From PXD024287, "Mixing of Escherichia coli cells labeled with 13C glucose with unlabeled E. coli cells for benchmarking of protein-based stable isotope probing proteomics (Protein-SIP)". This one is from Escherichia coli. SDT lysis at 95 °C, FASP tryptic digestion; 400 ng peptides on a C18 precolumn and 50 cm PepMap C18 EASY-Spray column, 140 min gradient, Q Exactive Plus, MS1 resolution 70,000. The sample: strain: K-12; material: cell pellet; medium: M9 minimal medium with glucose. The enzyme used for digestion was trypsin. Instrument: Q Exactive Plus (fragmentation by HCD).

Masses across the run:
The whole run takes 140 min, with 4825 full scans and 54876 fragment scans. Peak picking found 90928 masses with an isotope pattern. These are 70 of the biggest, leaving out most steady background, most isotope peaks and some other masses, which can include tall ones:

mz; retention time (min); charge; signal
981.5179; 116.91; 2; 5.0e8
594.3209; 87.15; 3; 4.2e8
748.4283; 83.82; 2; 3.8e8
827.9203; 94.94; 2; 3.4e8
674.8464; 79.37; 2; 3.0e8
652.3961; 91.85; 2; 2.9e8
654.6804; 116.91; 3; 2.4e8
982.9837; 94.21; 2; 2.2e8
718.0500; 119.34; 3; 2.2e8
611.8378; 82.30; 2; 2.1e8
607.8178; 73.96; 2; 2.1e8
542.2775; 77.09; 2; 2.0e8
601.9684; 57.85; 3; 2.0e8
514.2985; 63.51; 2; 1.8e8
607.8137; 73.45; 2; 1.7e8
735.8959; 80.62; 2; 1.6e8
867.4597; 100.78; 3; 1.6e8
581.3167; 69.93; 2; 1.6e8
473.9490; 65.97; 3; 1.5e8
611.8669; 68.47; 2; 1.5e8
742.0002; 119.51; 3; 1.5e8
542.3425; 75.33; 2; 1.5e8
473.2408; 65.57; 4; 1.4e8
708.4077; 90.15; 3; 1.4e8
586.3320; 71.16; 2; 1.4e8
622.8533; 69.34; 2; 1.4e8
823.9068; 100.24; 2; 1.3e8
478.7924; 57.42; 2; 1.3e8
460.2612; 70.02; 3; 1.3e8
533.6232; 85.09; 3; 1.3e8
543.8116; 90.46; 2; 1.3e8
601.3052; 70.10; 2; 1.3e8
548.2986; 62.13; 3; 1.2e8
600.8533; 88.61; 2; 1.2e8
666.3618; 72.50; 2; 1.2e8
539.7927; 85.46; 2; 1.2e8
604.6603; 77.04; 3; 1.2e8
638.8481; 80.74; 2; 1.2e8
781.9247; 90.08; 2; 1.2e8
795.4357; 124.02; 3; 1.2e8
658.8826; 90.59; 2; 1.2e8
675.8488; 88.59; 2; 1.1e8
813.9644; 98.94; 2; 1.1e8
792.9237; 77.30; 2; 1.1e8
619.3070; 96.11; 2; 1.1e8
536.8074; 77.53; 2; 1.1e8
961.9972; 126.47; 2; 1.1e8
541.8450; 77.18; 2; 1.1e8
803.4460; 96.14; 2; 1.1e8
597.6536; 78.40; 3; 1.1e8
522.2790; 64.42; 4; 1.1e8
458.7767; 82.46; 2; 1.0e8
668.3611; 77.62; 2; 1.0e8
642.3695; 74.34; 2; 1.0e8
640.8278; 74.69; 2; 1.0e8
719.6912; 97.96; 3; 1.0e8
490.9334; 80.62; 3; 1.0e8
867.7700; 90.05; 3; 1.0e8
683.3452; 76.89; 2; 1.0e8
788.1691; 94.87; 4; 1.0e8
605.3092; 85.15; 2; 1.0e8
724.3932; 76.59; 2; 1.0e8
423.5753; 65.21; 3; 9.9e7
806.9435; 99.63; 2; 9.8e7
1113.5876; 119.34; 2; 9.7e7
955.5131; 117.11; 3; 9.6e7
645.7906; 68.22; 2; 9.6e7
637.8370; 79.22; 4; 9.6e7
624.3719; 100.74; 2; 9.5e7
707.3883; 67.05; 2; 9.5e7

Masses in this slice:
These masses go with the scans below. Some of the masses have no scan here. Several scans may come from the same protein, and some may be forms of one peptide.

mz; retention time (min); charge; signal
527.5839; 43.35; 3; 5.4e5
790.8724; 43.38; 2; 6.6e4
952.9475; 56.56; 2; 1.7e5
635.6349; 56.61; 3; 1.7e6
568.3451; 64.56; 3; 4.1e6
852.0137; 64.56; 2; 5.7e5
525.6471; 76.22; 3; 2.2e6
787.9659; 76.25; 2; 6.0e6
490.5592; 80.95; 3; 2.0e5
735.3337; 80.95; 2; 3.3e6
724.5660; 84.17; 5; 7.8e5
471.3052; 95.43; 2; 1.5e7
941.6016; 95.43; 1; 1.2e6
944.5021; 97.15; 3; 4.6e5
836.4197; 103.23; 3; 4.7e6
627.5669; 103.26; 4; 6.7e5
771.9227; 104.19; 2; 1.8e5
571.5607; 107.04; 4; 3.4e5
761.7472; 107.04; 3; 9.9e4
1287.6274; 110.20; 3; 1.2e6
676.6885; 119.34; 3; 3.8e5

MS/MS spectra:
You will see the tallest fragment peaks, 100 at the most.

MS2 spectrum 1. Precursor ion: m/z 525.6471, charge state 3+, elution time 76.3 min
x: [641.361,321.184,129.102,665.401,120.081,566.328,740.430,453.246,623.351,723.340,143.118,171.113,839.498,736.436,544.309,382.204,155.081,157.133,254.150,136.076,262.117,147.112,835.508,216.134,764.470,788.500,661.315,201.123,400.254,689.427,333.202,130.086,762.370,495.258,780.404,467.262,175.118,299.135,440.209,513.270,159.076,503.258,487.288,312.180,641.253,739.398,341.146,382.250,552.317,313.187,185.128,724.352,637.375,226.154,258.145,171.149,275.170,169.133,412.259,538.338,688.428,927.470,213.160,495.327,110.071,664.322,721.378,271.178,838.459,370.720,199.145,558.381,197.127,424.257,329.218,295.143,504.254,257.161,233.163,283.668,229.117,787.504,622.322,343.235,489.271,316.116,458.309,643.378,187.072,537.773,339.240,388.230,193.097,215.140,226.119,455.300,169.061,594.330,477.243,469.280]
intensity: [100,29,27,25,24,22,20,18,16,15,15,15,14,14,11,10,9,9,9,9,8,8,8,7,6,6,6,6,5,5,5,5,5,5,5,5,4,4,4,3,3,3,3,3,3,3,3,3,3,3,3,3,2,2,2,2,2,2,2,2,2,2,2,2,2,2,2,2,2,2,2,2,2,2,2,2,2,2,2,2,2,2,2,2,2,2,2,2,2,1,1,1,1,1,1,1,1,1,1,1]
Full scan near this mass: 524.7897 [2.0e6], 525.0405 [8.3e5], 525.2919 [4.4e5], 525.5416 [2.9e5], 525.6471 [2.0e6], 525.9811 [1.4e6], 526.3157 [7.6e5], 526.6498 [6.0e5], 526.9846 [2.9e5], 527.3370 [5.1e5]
Interpretation: VAPGVQALVVPGSGPVK [99%]
Protein: 3-isopropylmalate dehydratase large subunit (leuC, P0A6A6)
Labelled peaks:
129.102  y1-18
130.086  y1-17
143.118  a2
147.112  y1
155.081  PG internal
157.133  AL-28 internal
169.133  VP-28 internal
171.113  b2
171.149  VV-28 internal
185.128  AL internal
197.127  VP internal
199.145  VV internal
213.160  LV internal
226.119  APG internal
254.150  PGV internal
299.135  PGSG internal
312.180  y7-18(2+)
313.187  QAL internal
321.184  y7(2+)
343.235  y3
370.720  y8(2+)
400.254  y4
412.259  VQAL internal
424.257  b5
453.246  PGVQA internal
469.280  y5-18
487.288  y5
495.258  PGSGPV internal
544.309  y6
552.317  b6
566.328  PGVQAL internal
623.351  b7
641.361  y7
736.436  b8
740.430  y8
835.508  b9
839.498  y9

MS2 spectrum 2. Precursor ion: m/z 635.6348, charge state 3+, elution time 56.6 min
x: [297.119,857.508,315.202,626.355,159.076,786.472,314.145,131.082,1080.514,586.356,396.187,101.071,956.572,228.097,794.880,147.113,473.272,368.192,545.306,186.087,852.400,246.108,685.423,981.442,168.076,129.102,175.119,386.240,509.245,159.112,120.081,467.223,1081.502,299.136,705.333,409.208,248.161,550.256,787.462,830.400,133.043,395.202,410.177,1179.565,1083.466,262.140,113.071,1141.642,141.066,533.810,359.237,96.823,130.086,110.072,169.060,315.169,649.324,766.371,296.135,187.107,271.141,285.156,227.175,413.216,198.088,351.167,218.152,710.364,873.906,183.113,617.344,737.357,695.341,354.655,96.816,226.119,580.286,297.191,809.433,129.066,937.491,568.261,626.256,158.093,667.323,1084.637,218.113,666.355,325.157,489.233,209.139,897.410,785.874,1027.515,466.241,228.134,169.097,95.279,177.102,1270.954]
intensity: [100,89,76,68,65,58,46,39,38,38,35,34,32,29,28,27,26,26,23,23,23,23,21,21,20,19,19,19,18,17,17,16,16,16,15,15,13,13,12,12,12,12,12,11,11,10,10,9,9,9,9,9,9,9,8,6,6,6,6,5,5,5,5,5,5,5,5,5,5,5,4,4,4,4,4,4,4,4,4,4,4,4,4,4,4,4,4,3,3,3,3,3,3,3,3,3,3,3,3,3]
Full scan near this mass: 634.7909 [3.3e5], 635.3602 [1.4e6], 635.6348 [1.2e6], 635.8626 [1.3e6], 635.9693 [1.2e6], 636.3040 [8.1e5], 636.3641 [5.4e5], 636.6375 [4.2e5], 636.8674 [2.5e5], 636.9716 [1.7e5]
Interpretation: TGSAGGTGHVVEFC(cam)GEAIR [99%]
Protein: 3-isopropylmalate dehydratase large subunit (leuC, P0A6A6)
Labelled peaks:
110.072  imm(H)
120.081  imm(F)
131.082  a2
133.043  imm(C(cam))
141.066  b2-18
158.093  y1-17
159.076  b2
175.119  y1
218.113  a3
228.097  b3-18
246.108  b3
296.135  TGH internal
299.136  b4-18
354.655  b9-18(2+)
359.237  y3
395.202  TGHV internal
545.306  y5
705.333  y6
766.371  y14(2+)
785.874  y15-18(2+)
794.880  y15(2+)
830.400  y16(2+)
852.400  y7
873.906  y17(2+)
981.442  y8
1080.514  y9
Likely interfering peptide: QGQVATVLSAPAK [z=2] - y1 147.113, b2 186.087, y2 218.152, b3 314.145, y3 315.202, y4 386.240, b4 413.216, y5 473.272, y6 586.356, y7 685.423, y8 786.472, y9 857.508, y10 956.572, y11 1084.637

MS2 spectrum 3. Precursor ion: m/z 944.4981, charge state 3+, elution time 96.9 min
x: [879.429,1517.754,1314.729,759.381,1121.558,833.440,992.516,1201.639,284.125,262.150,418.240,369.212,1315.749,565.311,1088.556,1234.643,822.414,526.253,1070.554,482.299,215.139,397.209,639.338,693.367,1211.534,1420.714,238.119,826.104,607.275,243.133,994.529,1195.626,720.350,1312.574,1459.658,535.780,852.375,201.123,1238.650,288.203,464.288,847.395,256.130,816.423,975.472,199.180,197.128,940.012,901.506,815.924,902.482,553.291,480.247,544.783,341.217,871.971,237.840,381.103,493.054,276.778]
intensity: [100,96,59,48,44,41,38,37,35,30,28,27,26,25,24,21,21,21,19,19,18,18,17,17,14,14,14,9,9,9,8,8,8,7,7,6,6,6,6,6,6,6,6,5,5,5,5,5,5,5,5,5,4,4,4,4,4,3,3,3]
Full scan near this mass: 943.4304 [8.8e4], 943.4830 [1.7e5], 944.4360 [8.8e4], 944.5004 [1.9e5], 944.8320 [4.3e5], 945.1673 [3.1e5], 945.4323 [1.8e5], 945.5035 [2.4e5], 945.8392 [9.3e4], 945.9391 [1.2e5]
Interpretation: ILKGEYEPGTILPGEIELGEQFGVSR [99%]
Protein: Uncharacterized HTH-type transcriptional regulator YieP (yieP, P31475)
Labelled peaks:
197.128  TI-18 internal
199.180  a2
215.139  TI internal
238.119  PGT-18 internal
243.133  EI internal
256.130  PGT internal
262.150  y2
284.125  EPG internal
369.212  PGTI internal
397.209  LPGE internal
418.240  y4
482.299  PGTIL internal
526.253  PGEIE internal
535.780  b10-18(2+)
544.783  b10(2+)
565.311  y5
639.338  PGEIEL internal
693.367  y6
759.381  y14(2+)
815.924  y15(2+)
816.423  y15(2+) M+1
822.414  y7
833.440  b7
879.429  y8
992.516  y9
1070.554  b10-18
1088.556  b10
1121.558  y10
1201.639  b11
1234.643  y11
1314.729  b12
1420.714  y13
1517.754  y14

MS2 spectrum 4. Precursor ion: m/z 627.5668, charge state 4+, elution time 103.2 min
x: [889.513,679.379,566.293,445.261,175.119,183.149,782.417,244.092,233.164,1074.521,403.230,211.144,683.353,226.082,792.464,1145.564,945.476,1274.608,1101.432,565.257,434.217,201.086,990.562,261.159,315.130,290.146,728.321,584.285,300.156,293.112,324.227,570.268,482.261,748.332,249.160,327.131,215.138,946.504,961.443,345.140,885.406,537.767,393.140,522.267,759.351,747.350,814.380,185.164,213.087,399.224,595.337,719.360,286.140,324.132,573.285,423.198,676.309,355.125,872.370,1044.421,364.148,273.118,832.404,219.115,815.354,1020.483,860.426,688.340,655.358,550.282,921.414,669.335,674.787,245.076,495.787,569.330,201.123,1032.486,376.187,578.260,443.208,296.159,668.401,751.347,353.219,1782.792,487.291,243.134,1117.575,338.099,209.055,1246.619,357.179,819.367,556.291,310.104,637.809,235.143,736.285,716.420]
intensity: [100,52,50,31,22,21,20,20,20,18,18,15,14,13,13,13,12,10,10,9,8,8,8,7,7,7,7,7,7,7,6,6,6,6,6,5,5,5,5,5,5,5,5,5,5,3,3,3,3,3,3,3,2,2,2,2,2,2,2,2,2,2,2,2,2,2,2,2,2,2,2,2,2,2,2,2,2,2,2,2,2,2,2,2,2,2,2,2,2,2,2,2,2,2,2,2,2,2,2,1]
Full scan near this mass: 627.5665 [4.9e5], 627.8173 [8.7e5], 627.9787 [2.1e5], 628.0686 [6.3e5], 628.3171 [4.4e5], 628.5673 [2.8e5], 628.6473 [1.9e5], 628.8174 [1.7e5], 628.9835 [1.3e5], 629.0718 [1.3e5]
Interpretation: LFDAHVVYEAENETPLLYIDR [99%]
Protein: 3-isopropylmalate dehydratase large subunit (leuC, P0A6A6)
Labelled peaks:
175.119  y1
183.149  PL-28 internal
201.086  EA internal
211.144  PL internal
226.082  EN-18 internal
233.164  a2
244.092  EN internal
261.159  b2
273.118  y2-17
290.146  y2
293.112  YE internal
315.130  AEN internal
324.132  DAH internal
324.227  PLL internal
327.131  NET-18 internal
345.140  NET internal
364.148  YEA internal
376.187  b3
403.230  y3
423.198  DAHV internal
445.261  y7(2+)
487.291  PLLY internal
495.787  y8(2+)
537.767  b9(2+)
556.291  a5
566.293  y4
573.285  b10(2+)
584.285  b5
637.809  b11(2+)
655.358  a6
679.379  y5
683.353  b6
759.351  b13(2+)
782.417  b7
792.464  y6
889.513  y7
945.476  b8
990.562  y8
1074.521  b9
1117.575  a10
1145.564  b10
1246.619  a11
1274.608  b11
Likely interfering peptide: GIDALVVIGGDGSYMGAMR [z=3] - b3 286.140, b4 357.179, y4 434.217, y5 565.257, b6 569.330, b7 668.401, y6 728.321, y7 815.354, y8 872.370, y10 1044.421

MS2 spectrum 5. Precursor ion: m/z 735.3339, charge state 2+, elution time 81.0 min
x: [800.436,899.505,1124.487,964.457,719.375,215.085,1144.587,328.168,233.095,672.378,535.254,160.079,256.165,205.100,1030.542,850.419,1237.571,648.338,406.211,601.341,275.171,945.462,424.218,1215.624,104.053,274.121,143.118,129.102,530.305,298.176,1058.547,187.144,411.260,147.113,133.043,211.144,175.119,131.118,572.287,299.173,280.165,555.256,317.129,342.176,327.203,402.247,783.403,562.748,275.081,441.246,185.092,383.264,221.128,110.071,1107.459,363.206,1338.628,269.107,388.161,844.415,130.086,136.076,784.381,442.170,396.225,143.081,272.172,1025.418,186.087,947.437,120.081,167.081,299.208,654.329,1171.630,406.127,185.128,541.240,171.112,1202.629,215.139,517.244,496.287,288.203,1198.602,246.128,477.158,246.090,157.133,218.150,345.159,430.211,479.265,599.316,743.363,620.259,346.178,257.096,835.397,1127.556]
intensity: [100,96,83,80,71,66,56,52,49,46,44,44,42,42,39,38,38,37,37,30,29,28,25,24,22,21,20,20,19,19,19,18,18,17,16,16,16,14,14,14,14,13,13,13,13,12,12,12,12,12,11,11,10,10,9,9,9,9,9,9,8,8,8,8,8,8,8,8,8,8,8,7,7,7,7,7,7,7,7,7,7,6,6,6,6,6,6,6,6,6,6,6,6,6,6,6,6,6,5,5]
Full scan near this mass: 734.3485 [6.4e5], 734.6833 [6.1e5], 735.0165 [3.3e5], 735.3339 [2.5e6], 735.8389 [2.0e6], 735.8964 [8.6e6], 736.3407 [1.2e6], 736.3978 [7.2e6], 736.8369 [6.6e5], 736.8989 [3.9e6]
Interpretation: MTLC(cam)NMAIEMGAK [99%]
Protein: 3-isopropylmalate dehydratase large subunit (leuC, P0A6A6)
Labelled peaks:
104.053  imm(M)
129.102  y1-18
130.086  y1-17
133.043  imm(C(cam))
147.113  y1
205.100  a2
215.085  b2-18
218.150  y2
233.095  b2
275.171  y3
317.129  NMA internal
328.168  b3-18
346.178  b3
388.161  LC(cam)N internal
406.211  y4
430.211  NMAI internal
477.158  C(cam)NMA internal
517.244  y5-18
535.254  y5
562.748  y10(2+)
620.259  b5
648.338  y6
719.375  y7
850.419  y8
947.437  y9-17
964.457  y9
1107.459  y10-17
1124.487  y10
1237.571  y11
1338.628  y12
Likely interfering peptide: AALANMVQAAQNLR [z=2] - b2 143.081, y1 175.119, b3 256.165, y2 288.203, b4 327.203, y3 402.247, b5 441.246, y4 530.305, b6 572.287, y5 601.341, y6 672.378, y7 800.436, y8 899.505, y9 1030.542, y10 1144.587, y11 1215.624

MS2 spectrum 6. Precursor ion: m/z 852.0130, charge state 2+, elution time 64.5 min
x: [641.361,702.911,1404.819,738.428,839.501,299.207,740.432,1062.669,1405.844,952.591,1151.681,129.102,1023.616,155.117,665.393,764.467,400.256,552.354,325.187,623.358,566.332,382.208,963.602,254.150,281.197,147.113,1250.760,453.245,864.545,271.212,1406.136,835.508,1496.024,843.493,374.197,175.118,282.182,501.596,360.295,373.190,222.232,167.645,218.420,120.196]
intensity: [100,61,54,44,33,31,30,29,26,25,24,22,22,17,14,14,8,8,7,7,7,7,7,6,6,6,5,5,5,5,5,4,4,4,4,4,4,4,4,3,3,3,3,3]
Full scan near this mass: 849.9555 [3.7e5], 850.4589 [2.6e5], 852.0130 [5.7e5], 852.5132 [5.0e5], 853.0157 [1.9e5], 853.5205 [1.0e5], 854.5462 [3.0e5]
Against scan 1, this peptide measures about 128.09 Da heavier. Recurring here: scan 1's y1, y4, y7, y8 and y9. Shifted by that mass: scan 1's b2 to 299.207 (b3 here), b5 to 552.354 (b6 here), b8 to 864.545 (b9 here), b9 to 963.602 (b10 here).
Interpretation: KVAPGVQALVVPGSGPVK [99%]
Protein: 3-isopropylmalate dehydratase large subunit (leuC, P0A6A6)
Labelled peaks:
129.102  y1-18
147.113  y1
254.150  PGV internal
271.212  a3
281.197  b3-18
282.182  b3-17
299.207  b3
325.187  VAPG internal
382.208  PGVQ internal
400.256  y4
453.245  PGVQA internal
552.354  b6
566.332  PGVQAL internal
623.358  y7-18
641.361  y7
702.911  y15(2+)
738.428  y16(2+)
740.432  y8
839.501  y9
843.493  parent-17(2+)
864.545  b9
952.591  y10
963.602  b10
1023.616  y11
1062.669  b11
1151.681  y12
1250.760  y13
1404.819  y15

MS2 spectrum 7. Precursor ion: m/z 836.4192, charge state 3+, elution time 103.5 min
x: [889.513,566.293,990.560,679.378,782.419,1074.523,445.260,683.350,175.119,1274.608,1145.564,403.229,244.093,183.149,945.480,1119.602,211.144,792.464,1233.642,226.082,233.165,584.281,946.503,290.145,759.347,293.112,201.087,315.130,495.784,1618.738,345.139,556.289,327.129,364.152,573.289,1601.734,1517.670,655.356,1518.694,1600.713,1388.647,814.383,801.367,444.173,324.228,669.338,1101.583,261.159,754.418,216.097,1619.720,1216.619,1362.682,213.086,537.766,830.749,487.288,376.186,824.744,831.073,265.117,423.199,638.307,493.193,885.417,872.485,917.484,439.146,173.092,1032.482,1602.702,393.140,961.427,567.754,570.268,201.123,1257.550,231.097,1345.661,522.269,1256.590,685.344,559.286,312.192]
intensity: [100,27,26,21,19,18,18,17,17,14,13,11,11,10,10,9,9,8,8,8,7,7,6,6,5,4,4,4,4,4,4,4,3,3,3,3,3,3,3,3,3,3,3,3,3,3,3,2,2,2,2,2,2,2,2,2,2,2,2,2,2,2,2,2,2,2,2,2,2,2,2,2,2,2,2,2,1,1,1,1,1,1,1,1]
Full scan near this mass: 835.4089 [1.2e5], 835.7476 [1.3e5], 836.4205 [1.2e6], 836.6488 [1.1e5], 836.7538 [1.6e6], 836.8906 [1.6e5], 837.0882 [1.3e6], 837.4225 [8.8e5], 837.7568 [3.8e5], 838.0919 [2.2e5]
The same neutral mass as scan 4, at another charge and at about the same time. The peaks in common include scan 4's y3, y4, y5, y6, y7, y7(2+), y8 and y8(2+).
Interpretation: LFDAHVVYEAENETPLLYIDR [99%]
Protein: 3-isopropylmalate dehydratase large subunit (leuC, P0A6A6)
Labelled peaks:
173.092  EA-28 internal
175.119  y1
183.149  PL-28 internal
201.087  EA internal
211.144  PL internal
213.086  ET-18 internal
216.097  EN-28 internal
226.082  EN-18 internal
231.097  ET internal
233.165  a2
244.093  EN internal
261.159  b2
265.117  YE-28 internal
290.145  y2
293.112  YE internal
312.192  TPL internal
315.130  AEN internal
324.228  PLL internal
327.129  NET-18 internal
345.139  NET internal
364.152  YEA internal
376.186  b3
403.229  y3
423.199  DAHV internal
444.173  EAEN internal
445.260  y7(2+)
487.288  PLLY internal
493.193  YEAE internal
495.784  y8(2+)
537.766  b9(2+)
556.289  a5
566.293  y4
573.289  b10(2+)
584.281  b5
655.356  a6
679.378  y5
683.350  b6
754.418  a7
759.347  b13(2+)
782.419  b7
792.464  y6
830.749  parent-17(3+)
872.485  y7-17
889.513  y7
917.484  a8
945.480  b8
990.560  y8
1074.523  b9
1101.583  y9-18
1119.602  y9
1145.564  b10
1216.619  y10-17
1233.642  y10
1256.590  b11-18
1274.608  b11
1345.661  y11-17
1362.682  y11
1388.647  b12
1600.713  b14-18
1618.738  b14

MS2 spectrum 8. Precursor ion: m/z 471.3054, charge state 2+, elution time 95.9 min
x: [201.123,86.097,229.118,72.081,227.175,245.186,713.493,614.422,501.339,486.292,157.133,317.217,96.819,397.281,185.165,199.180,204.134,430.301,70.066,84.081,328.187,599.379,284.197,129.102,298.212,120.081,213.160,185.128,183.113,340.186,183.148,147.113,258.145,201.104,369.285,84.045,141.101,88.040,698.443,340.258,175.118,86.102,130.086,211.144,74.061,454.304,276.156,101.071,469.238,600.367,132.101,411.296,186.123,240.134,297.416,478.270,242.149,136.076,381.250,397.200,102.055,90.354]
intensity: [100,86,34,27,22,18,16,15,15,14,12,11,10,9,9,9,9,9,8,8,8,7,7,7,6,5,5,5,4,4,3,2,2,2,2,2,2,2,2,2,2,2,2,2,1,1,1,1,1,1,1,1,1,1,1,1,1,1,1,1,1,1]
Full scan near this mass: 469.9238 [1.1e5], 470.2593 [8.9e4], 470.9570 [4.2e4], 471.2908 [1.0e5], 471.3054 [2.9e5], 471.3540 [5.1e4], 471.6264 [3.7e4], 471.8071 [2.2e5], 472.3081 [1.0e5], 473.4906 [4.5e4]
Interpretation: DIVLAIIGK [99%]
Protein: 3-isopropylmalate dehydratase large subunit (leuC, P0A6A6)
Labelled peaks:
72.081  imm(V)
84.081  imm(K-17)
86.097  imm(L/I)
88.040  a1
129.102  y1-18
130.086  y1-17
147.113  y1
185.165  IV-28 internal
186.123  y2-18
199.180  II-28 internal
201.123  a2
204.134  y2
213.160  IV internal
227.175  II internal
229.118  b2
284.197  VLA internal
298.212  LAI internal
317.217  y3
328.187  b3
397.281  IVLA internal
411.296  LAII internal
430.301  y4
501.339  y5
614.422  y6
713.493  y7
Likely interfering peptide: ALGASSILVLPIEK [z=3] - b2 185.128, b3 242.149, y2 276.156, y4 486.292, y5 599.379, y6 698.443

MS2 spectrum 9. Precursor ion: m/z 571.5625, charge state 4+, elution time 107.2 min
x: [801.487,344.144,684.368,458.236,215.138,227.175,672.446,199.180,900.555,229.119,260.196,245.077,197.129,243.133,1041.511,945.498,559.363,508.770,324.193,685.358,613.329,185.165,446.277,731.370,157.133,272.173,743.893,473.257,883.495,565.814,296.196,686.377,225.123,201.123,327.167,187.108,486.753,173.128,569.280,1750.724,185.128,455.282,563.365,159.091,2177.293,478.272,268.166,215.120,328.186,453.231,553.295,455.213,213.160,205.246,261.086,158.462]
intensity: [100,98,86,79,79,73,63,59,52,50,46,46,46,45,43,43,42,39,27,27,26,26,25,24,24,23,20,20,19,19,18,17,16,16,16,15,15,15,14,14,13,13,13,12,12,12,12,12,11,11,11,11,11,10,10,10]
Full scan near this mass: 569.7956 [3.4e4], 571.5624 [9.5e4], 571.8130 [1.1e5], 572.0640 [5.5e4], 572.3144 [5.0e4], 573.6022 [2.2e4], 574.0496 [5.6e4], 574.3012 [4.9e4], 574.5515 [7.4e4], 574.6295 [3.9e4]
Interpretation: VRDIEALDELLATLTDDKPR [90%]
Protein: 7-carboxy-7-deazaguanine synthase (queE, P64555)
Labelled peaks:
272.173  y2
473.257  y8(2+)
508.770  y9(2+)
613.329  b5
684.368  b6
686.377  y12(2+)
731.370  y6
743.893  y13(2+)
945.498  y8
1041.511  b9

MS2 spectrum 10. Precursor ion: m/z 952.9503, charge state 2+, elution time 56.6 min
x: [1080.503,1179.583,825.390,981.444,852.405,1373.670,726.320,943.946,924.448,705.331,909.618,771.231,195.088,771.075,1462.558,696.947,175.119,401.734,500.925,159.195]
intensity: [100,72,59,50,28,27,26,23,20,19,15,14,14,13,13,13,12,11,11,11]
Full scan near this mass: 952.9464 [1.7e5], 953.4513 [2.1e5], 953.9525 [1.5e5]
Same neutral mass as scan 2, at another charge and at about the same time. The peaks in common include that scan's y1, y6, y7, y8 and y9.
Interpretation: TGSAGGTGHVVEFC(cam)GEAIR [90%]
Protein: 3-isopropylmalate dehydratase large subunit (leuC, P0A6A6)
Labelled peaks:
175.119  y1
195.088  GH internal
705.331  y6
726.320  b9
825.390  b10
852.405  y7
924.448  b11
943.946  parent-18(2+)
981.444  y8
1080.503  y9
1179.583  y10
1373.670  y12

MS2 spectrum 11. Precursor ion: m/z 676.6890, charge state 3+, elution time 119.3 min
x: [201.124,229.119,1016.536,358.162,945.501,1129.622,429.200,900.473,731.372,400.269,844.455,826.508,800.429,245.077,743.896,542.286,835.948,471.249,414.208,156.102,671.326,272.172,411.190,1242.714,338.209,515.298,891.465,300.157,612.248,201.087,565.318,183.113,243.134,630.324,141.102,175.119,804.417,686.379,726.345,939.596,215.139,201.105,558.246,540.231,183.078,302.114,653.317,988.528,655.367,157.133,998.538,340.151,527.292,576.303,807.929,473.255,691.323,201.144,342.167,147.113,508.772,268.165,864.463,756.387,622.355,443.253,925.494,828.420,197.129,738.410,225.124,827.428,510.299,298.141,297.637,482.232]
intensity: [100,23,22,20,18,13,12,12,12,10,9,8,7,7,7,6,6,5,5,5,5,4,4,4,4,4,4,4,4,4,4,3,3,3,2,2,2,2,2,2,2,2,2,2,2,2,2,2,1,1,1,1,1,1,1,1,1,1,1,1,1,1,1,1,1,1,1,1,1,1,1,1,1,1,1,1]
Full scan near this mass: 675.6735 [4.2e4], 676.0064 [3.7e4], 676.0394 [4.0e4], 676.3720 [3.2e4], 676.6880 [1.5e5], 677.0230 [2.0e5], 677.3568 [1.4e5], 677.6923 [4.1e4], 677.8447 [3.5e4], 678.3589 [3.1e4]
Against scan 9, the neutral mass is about 255.18 Da lighter. Shared peaks include scan 9's y2, y6, y8, y8(2+), y9(2+), y12(2+) and y13(2+). Shifted by that mass: scan 9's b5 to 358.162 (b3 here), b6 to 429.200 (b4 here).
Interpretation: DIEALDELLATLTDDKPR [99%]
Protein: 7-carboxy-7-deazaguanine synthase (queE, P64555)
Labelled peaks:
175.119  y1
183.078  EA-18 internal
197.129  TL-18 internal
201.087  EA internal
201.124  a2
215.139  TL internal
225.124  IE-18 internal
229.119  b2
243.134  IE internal
245.077  DE internal
272.172  y2
300.157  ALD internal
340.151  b3-18
358.162  b3
400.269  y3
411.190  b4-18
429.200  b4
471.249  LDEL internal
473.255  y8(2+)
508.772  y9(2+)
515.298  y4
542.286  b5
565.318  y10(2+)
630.324  y5
686.379  y12(2+)
731.372  y6
743.896  y13(2+)
800.429  y14(2+)
827.428  y7-17
835.948  y15(2+)
844.455  y7
891.465  y16-18(2+)
900.473  y16(2+)
945.501  y8
998.538  y9-18
1016.536  y9
1129.622  y10
1242.714  y11

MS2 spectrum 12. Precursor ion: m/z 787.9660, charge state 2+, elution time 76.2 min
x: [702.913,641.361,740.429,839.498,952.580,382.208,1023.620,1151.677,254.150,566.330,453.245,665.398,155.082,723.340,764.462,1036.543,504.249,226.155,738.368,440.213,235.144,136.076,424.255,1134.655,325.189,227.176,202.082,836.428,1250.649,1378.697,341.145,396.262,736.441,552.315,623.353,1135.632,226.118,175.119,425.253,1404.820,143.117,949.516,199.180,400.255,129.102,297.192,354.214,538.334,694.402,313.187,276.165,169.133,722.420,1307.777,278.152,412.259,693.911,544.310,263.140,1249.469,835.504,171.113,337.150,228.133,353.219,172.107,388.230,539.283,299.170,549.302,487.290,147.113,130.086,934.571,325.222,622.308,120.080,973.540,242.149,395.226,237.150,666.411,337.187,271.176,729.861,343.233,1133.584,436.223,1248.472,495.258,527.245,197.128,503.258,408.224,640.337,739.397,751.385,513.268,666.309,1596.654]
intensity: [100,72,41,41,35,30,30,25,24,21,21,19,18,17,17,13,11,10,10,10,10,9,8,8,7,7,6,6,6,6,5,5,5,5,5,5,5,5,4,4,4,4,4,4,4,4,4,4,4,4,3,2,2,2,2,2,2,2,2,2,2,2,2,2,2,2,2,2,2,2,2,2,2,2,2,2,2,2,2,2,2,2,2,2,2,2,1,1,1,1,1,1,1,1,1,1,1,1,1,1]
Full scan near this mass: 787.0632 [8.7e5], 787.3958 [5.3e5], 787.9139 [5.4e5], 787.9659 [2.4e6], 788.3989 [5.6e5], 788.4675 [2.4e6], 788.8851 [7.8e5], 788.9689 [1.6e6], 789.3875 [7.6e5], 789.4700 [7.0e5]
The same neutral mass as scan 1, in a different charge state and at about the same time. Shared peaks include that scan's y1, y3, y4, y5, y6, y7, y8 and y9.
Interpretation: VAPGVQALVVPGSGPVK [99%]
Protein: 3-isopropylmalate dehydratase large subunit (leuC, P0A6A6)
Labelled peaks:
129.102  y1-18
130.086  y1-17
143.117  a2
147.113  y1
155.082  PG internal
171.113  b2
202.082  GSG internal
226.118  APG internal
228.133  VQ internal
254.150  PGV internal
297.192  a4
299.170  VQA internal
313.187  QAL internal
325.189  b4
325.222  y3-18
343.233  y3
353.219  VVPG internal
382.208  PGVQ internal
396.262  a5
400.255  y4
424.255  b5
453.245  PGVQA internal
487.290  y5
495.258  PGSGPV internal
544.310  y6
552.315  b6
566.330  PGVQAL internal
623.353  b7
641.361  y7
693.911  y15-18(2+)
694.402  y15-17(2+)
702.913  y15(2+)
722.420  y8-18
736.441  b8
740.429  y8
835.504  b9
839.498  y9
934.571  b10
952.580  y10
1023.620  y11
1134.655  y12-17
1151.677  y12
1307.777  y14
1404.820  y15
Likely interfering peptide: VPQDVSLIGYDNVR [z=2] - y1 175.119, b2 197.128, y3 388.230, b4 440.213, y4 503.258, b5 539.283, y6 723.340, b7 739.397, y7 836.428, y8 949.516, y9 1036.543, y12 1378.697

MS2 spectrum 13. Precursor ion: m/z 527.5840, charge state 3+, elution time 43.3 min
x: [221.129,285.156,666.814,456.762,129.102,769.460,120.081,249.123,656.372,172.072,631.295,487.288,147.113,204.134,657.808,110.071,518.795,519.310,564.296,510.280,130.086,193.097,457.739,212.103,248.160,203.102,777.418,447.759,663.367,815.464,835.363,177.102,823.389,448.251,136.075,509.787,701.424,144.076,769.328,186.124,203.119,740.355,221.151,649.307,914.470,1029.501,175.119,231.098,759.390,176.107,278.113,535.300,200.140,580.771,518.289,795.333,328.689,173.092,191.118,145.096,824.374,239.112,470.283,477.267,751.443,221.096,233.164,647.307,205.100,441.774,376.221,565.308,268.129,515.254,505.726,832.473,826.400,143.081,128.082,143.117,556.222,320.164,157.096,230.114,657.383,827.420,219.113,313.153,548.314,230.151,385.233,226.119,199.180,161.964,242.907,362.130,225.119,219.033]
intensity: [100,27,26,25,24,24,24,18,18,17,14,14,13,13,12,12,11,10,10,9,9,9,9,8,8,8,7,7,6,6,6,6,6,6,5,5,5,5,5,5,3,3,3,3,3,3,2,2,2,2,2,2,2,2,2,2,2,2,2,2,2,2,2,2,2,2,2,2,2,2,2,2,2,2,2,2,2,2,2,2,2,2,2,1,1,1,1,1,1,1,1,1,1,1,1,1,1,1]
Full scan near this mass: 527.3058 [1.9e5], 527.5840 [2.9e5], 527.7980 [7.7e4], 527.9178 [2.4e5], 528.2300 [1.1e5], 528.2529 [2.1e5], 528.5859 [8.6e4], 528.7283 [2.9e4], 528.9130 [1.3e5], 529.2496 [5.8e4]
Interpretation: TFATMDHNVSTQTK [99%]
Protein: 3-isopropylmalate dehydratase large subunit (leuC, P0A6A6)
Labelled peaks:
110.071  imm(H)
120.081  imm(F)
129.102  y1-18
130.086  y1-17
145.096  AT-28 internal
147.113  y1
173.092  AT internal
191.118  FA-28 internal
212.103  TQ-18 internal
219.113  FA internal
221.129  a2
230.114  TQ internal
230.151  y2-18
248.160  y2
249.123  b2
320.164  b3
376.221  y3
457.739  y8(2+)
477.267  y4
515.254  y9(2+)
564.296  y5
580.771  y10(2+)
631.295  y11(2+)
657.808  y12-18(2+)
663.367  y6
666.814  y12(2+)
740.355  y13(2+)
759.390  y7-18
777.418  y7
914.470  y8
1029.501  y9
Likely interfering peptide: NGIIHTTIGK [z=2] - b2 172.072, y2 204.134, b3 285.156, b5 535.300, y6 656.372, y7 769.460

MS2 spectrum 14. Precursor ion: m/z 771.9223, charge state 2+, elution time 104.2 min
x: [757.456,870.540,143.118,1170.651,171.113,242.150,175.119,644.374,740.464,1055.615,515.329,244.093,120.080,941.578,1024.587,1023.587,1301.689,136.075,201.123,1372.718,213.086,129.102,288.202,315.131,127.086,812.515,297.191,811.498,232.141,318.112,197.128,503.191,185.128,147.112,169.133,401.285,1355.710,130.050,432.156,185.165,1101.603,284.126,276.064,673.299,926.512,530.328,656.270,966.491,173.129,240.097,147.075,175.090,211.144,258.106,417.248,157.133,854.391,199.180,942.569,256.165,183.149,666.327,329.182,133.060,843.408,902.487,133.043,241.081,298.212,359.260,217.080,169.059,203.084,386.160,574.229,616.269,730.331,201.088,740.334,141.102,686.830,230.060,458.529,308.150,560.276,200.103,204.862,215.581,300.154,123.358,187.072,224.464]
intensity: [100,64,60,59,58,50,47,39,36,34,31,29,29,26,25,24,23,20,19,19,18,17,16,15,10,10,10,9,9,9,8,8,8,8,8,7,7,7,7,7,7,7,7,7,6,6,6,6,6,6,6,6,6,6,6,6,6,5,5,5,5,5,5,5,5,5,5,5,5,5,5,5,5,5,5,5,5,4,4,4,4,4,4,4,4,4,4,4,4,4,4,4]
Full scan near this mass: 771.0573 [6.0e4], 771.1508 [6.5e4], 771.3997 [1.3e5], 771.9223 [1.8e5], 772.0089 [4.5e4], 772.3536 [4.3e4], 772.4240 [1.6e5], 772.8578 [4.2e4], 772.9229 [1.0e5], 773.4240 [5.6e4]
Interpretation: AVAMDNAILENILR [99%]
Protein: Glutaminase 2 (glsA2, P0A6W2)
Labelled peaks:
143.118  a2
157.133  AI-28 internal
171.113  b2
175.090  AM-28 internal
175.119  y1
185.128  AI internal
203.084  AM internal
242.150  b3
244.093  EN internal
288.202  y2
298.212  AIL internal
318.112  AMD internal
401.285  y3
432.156  AMDN internal
515.329  y4
644.374  y5
656.270  b7-17
673.299  b7
757.456  y6
870.540  y7
941.578  y8
1055.615  y9
1170.651  y10
1301.689  y11
1355.710  y12-17
1372.718  y12

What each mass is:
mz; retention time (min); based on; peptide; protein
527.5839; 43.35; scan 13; TFATMDHNVSTQTK; leuC
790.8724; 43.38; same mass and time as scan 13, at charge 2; TFATMDHNVSTQTK; leuC
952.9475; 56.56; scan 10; TGSAGGTGHVVEFC(cam)GEAIR; leuC
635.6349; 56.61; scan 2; TGSAGGTGHVVEFC(cam)GEAIR; leuC
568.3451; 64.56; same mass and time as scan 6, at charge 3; KVAPGVQALVVPGSGPVK; leuC
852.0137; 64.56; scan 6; KVAPGVQALVVPGSGPVK; leuC
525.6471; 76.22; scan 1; VAPGVQALVVPGSGPVK; leuC
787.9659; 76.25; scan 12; VAPGVQALVVPGSGPVK; leuC
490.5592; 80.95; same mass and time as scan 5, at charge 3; MTLC(cam)NMAIEMGAK; leuC
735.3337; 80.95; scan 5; MTLC(cam)NMAIEMGAK; leuC
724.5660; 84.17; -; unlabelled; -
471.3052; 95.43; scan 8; DIVLAIIGK; leuC
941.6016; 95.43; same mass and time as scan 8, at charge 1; DIVLAIIGK; leuC
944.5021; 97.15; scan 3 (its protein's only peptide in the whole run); ILKGEYEPGTILPGEIELGEQFGVSR; yieP (rests on one peptide)
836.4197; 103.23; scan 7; LFDAHVVYEAENETPLLYIDR; leuC
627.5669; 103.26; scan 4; LFDAHVVYEAENETPLLYIDR; leuC
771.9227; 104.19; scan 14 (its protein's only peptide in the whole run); AVAMDNAILENILR; glsA2 (rests on one peptide)
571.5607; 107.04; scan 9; VRDIEALDELLATLTDDKPR; queE
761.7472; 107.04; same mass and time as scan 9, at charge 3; VRDIEALDELLATLTDDKPR; queE
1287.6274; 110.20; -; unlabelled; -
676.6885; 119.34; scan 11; DIEALDELLATLTDDKPR; queE

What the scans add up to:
- Scans 1, 2, 4, 5, 6, 7, 8, 10, 12 and 13: 7 peptides of 3-isopropylmalate dehydratase large subunit (leuC, P0A6A6). These scans cover residues 9-29, 57-70, 182-209, 217-229 and 366-383 of its 466 residues.
- Scans 9 and 11: 2 peptides of 7-carboxy-7-deazaguanine synthase (queE, P64555). These scans cover residues 165-184 of its 223 residues.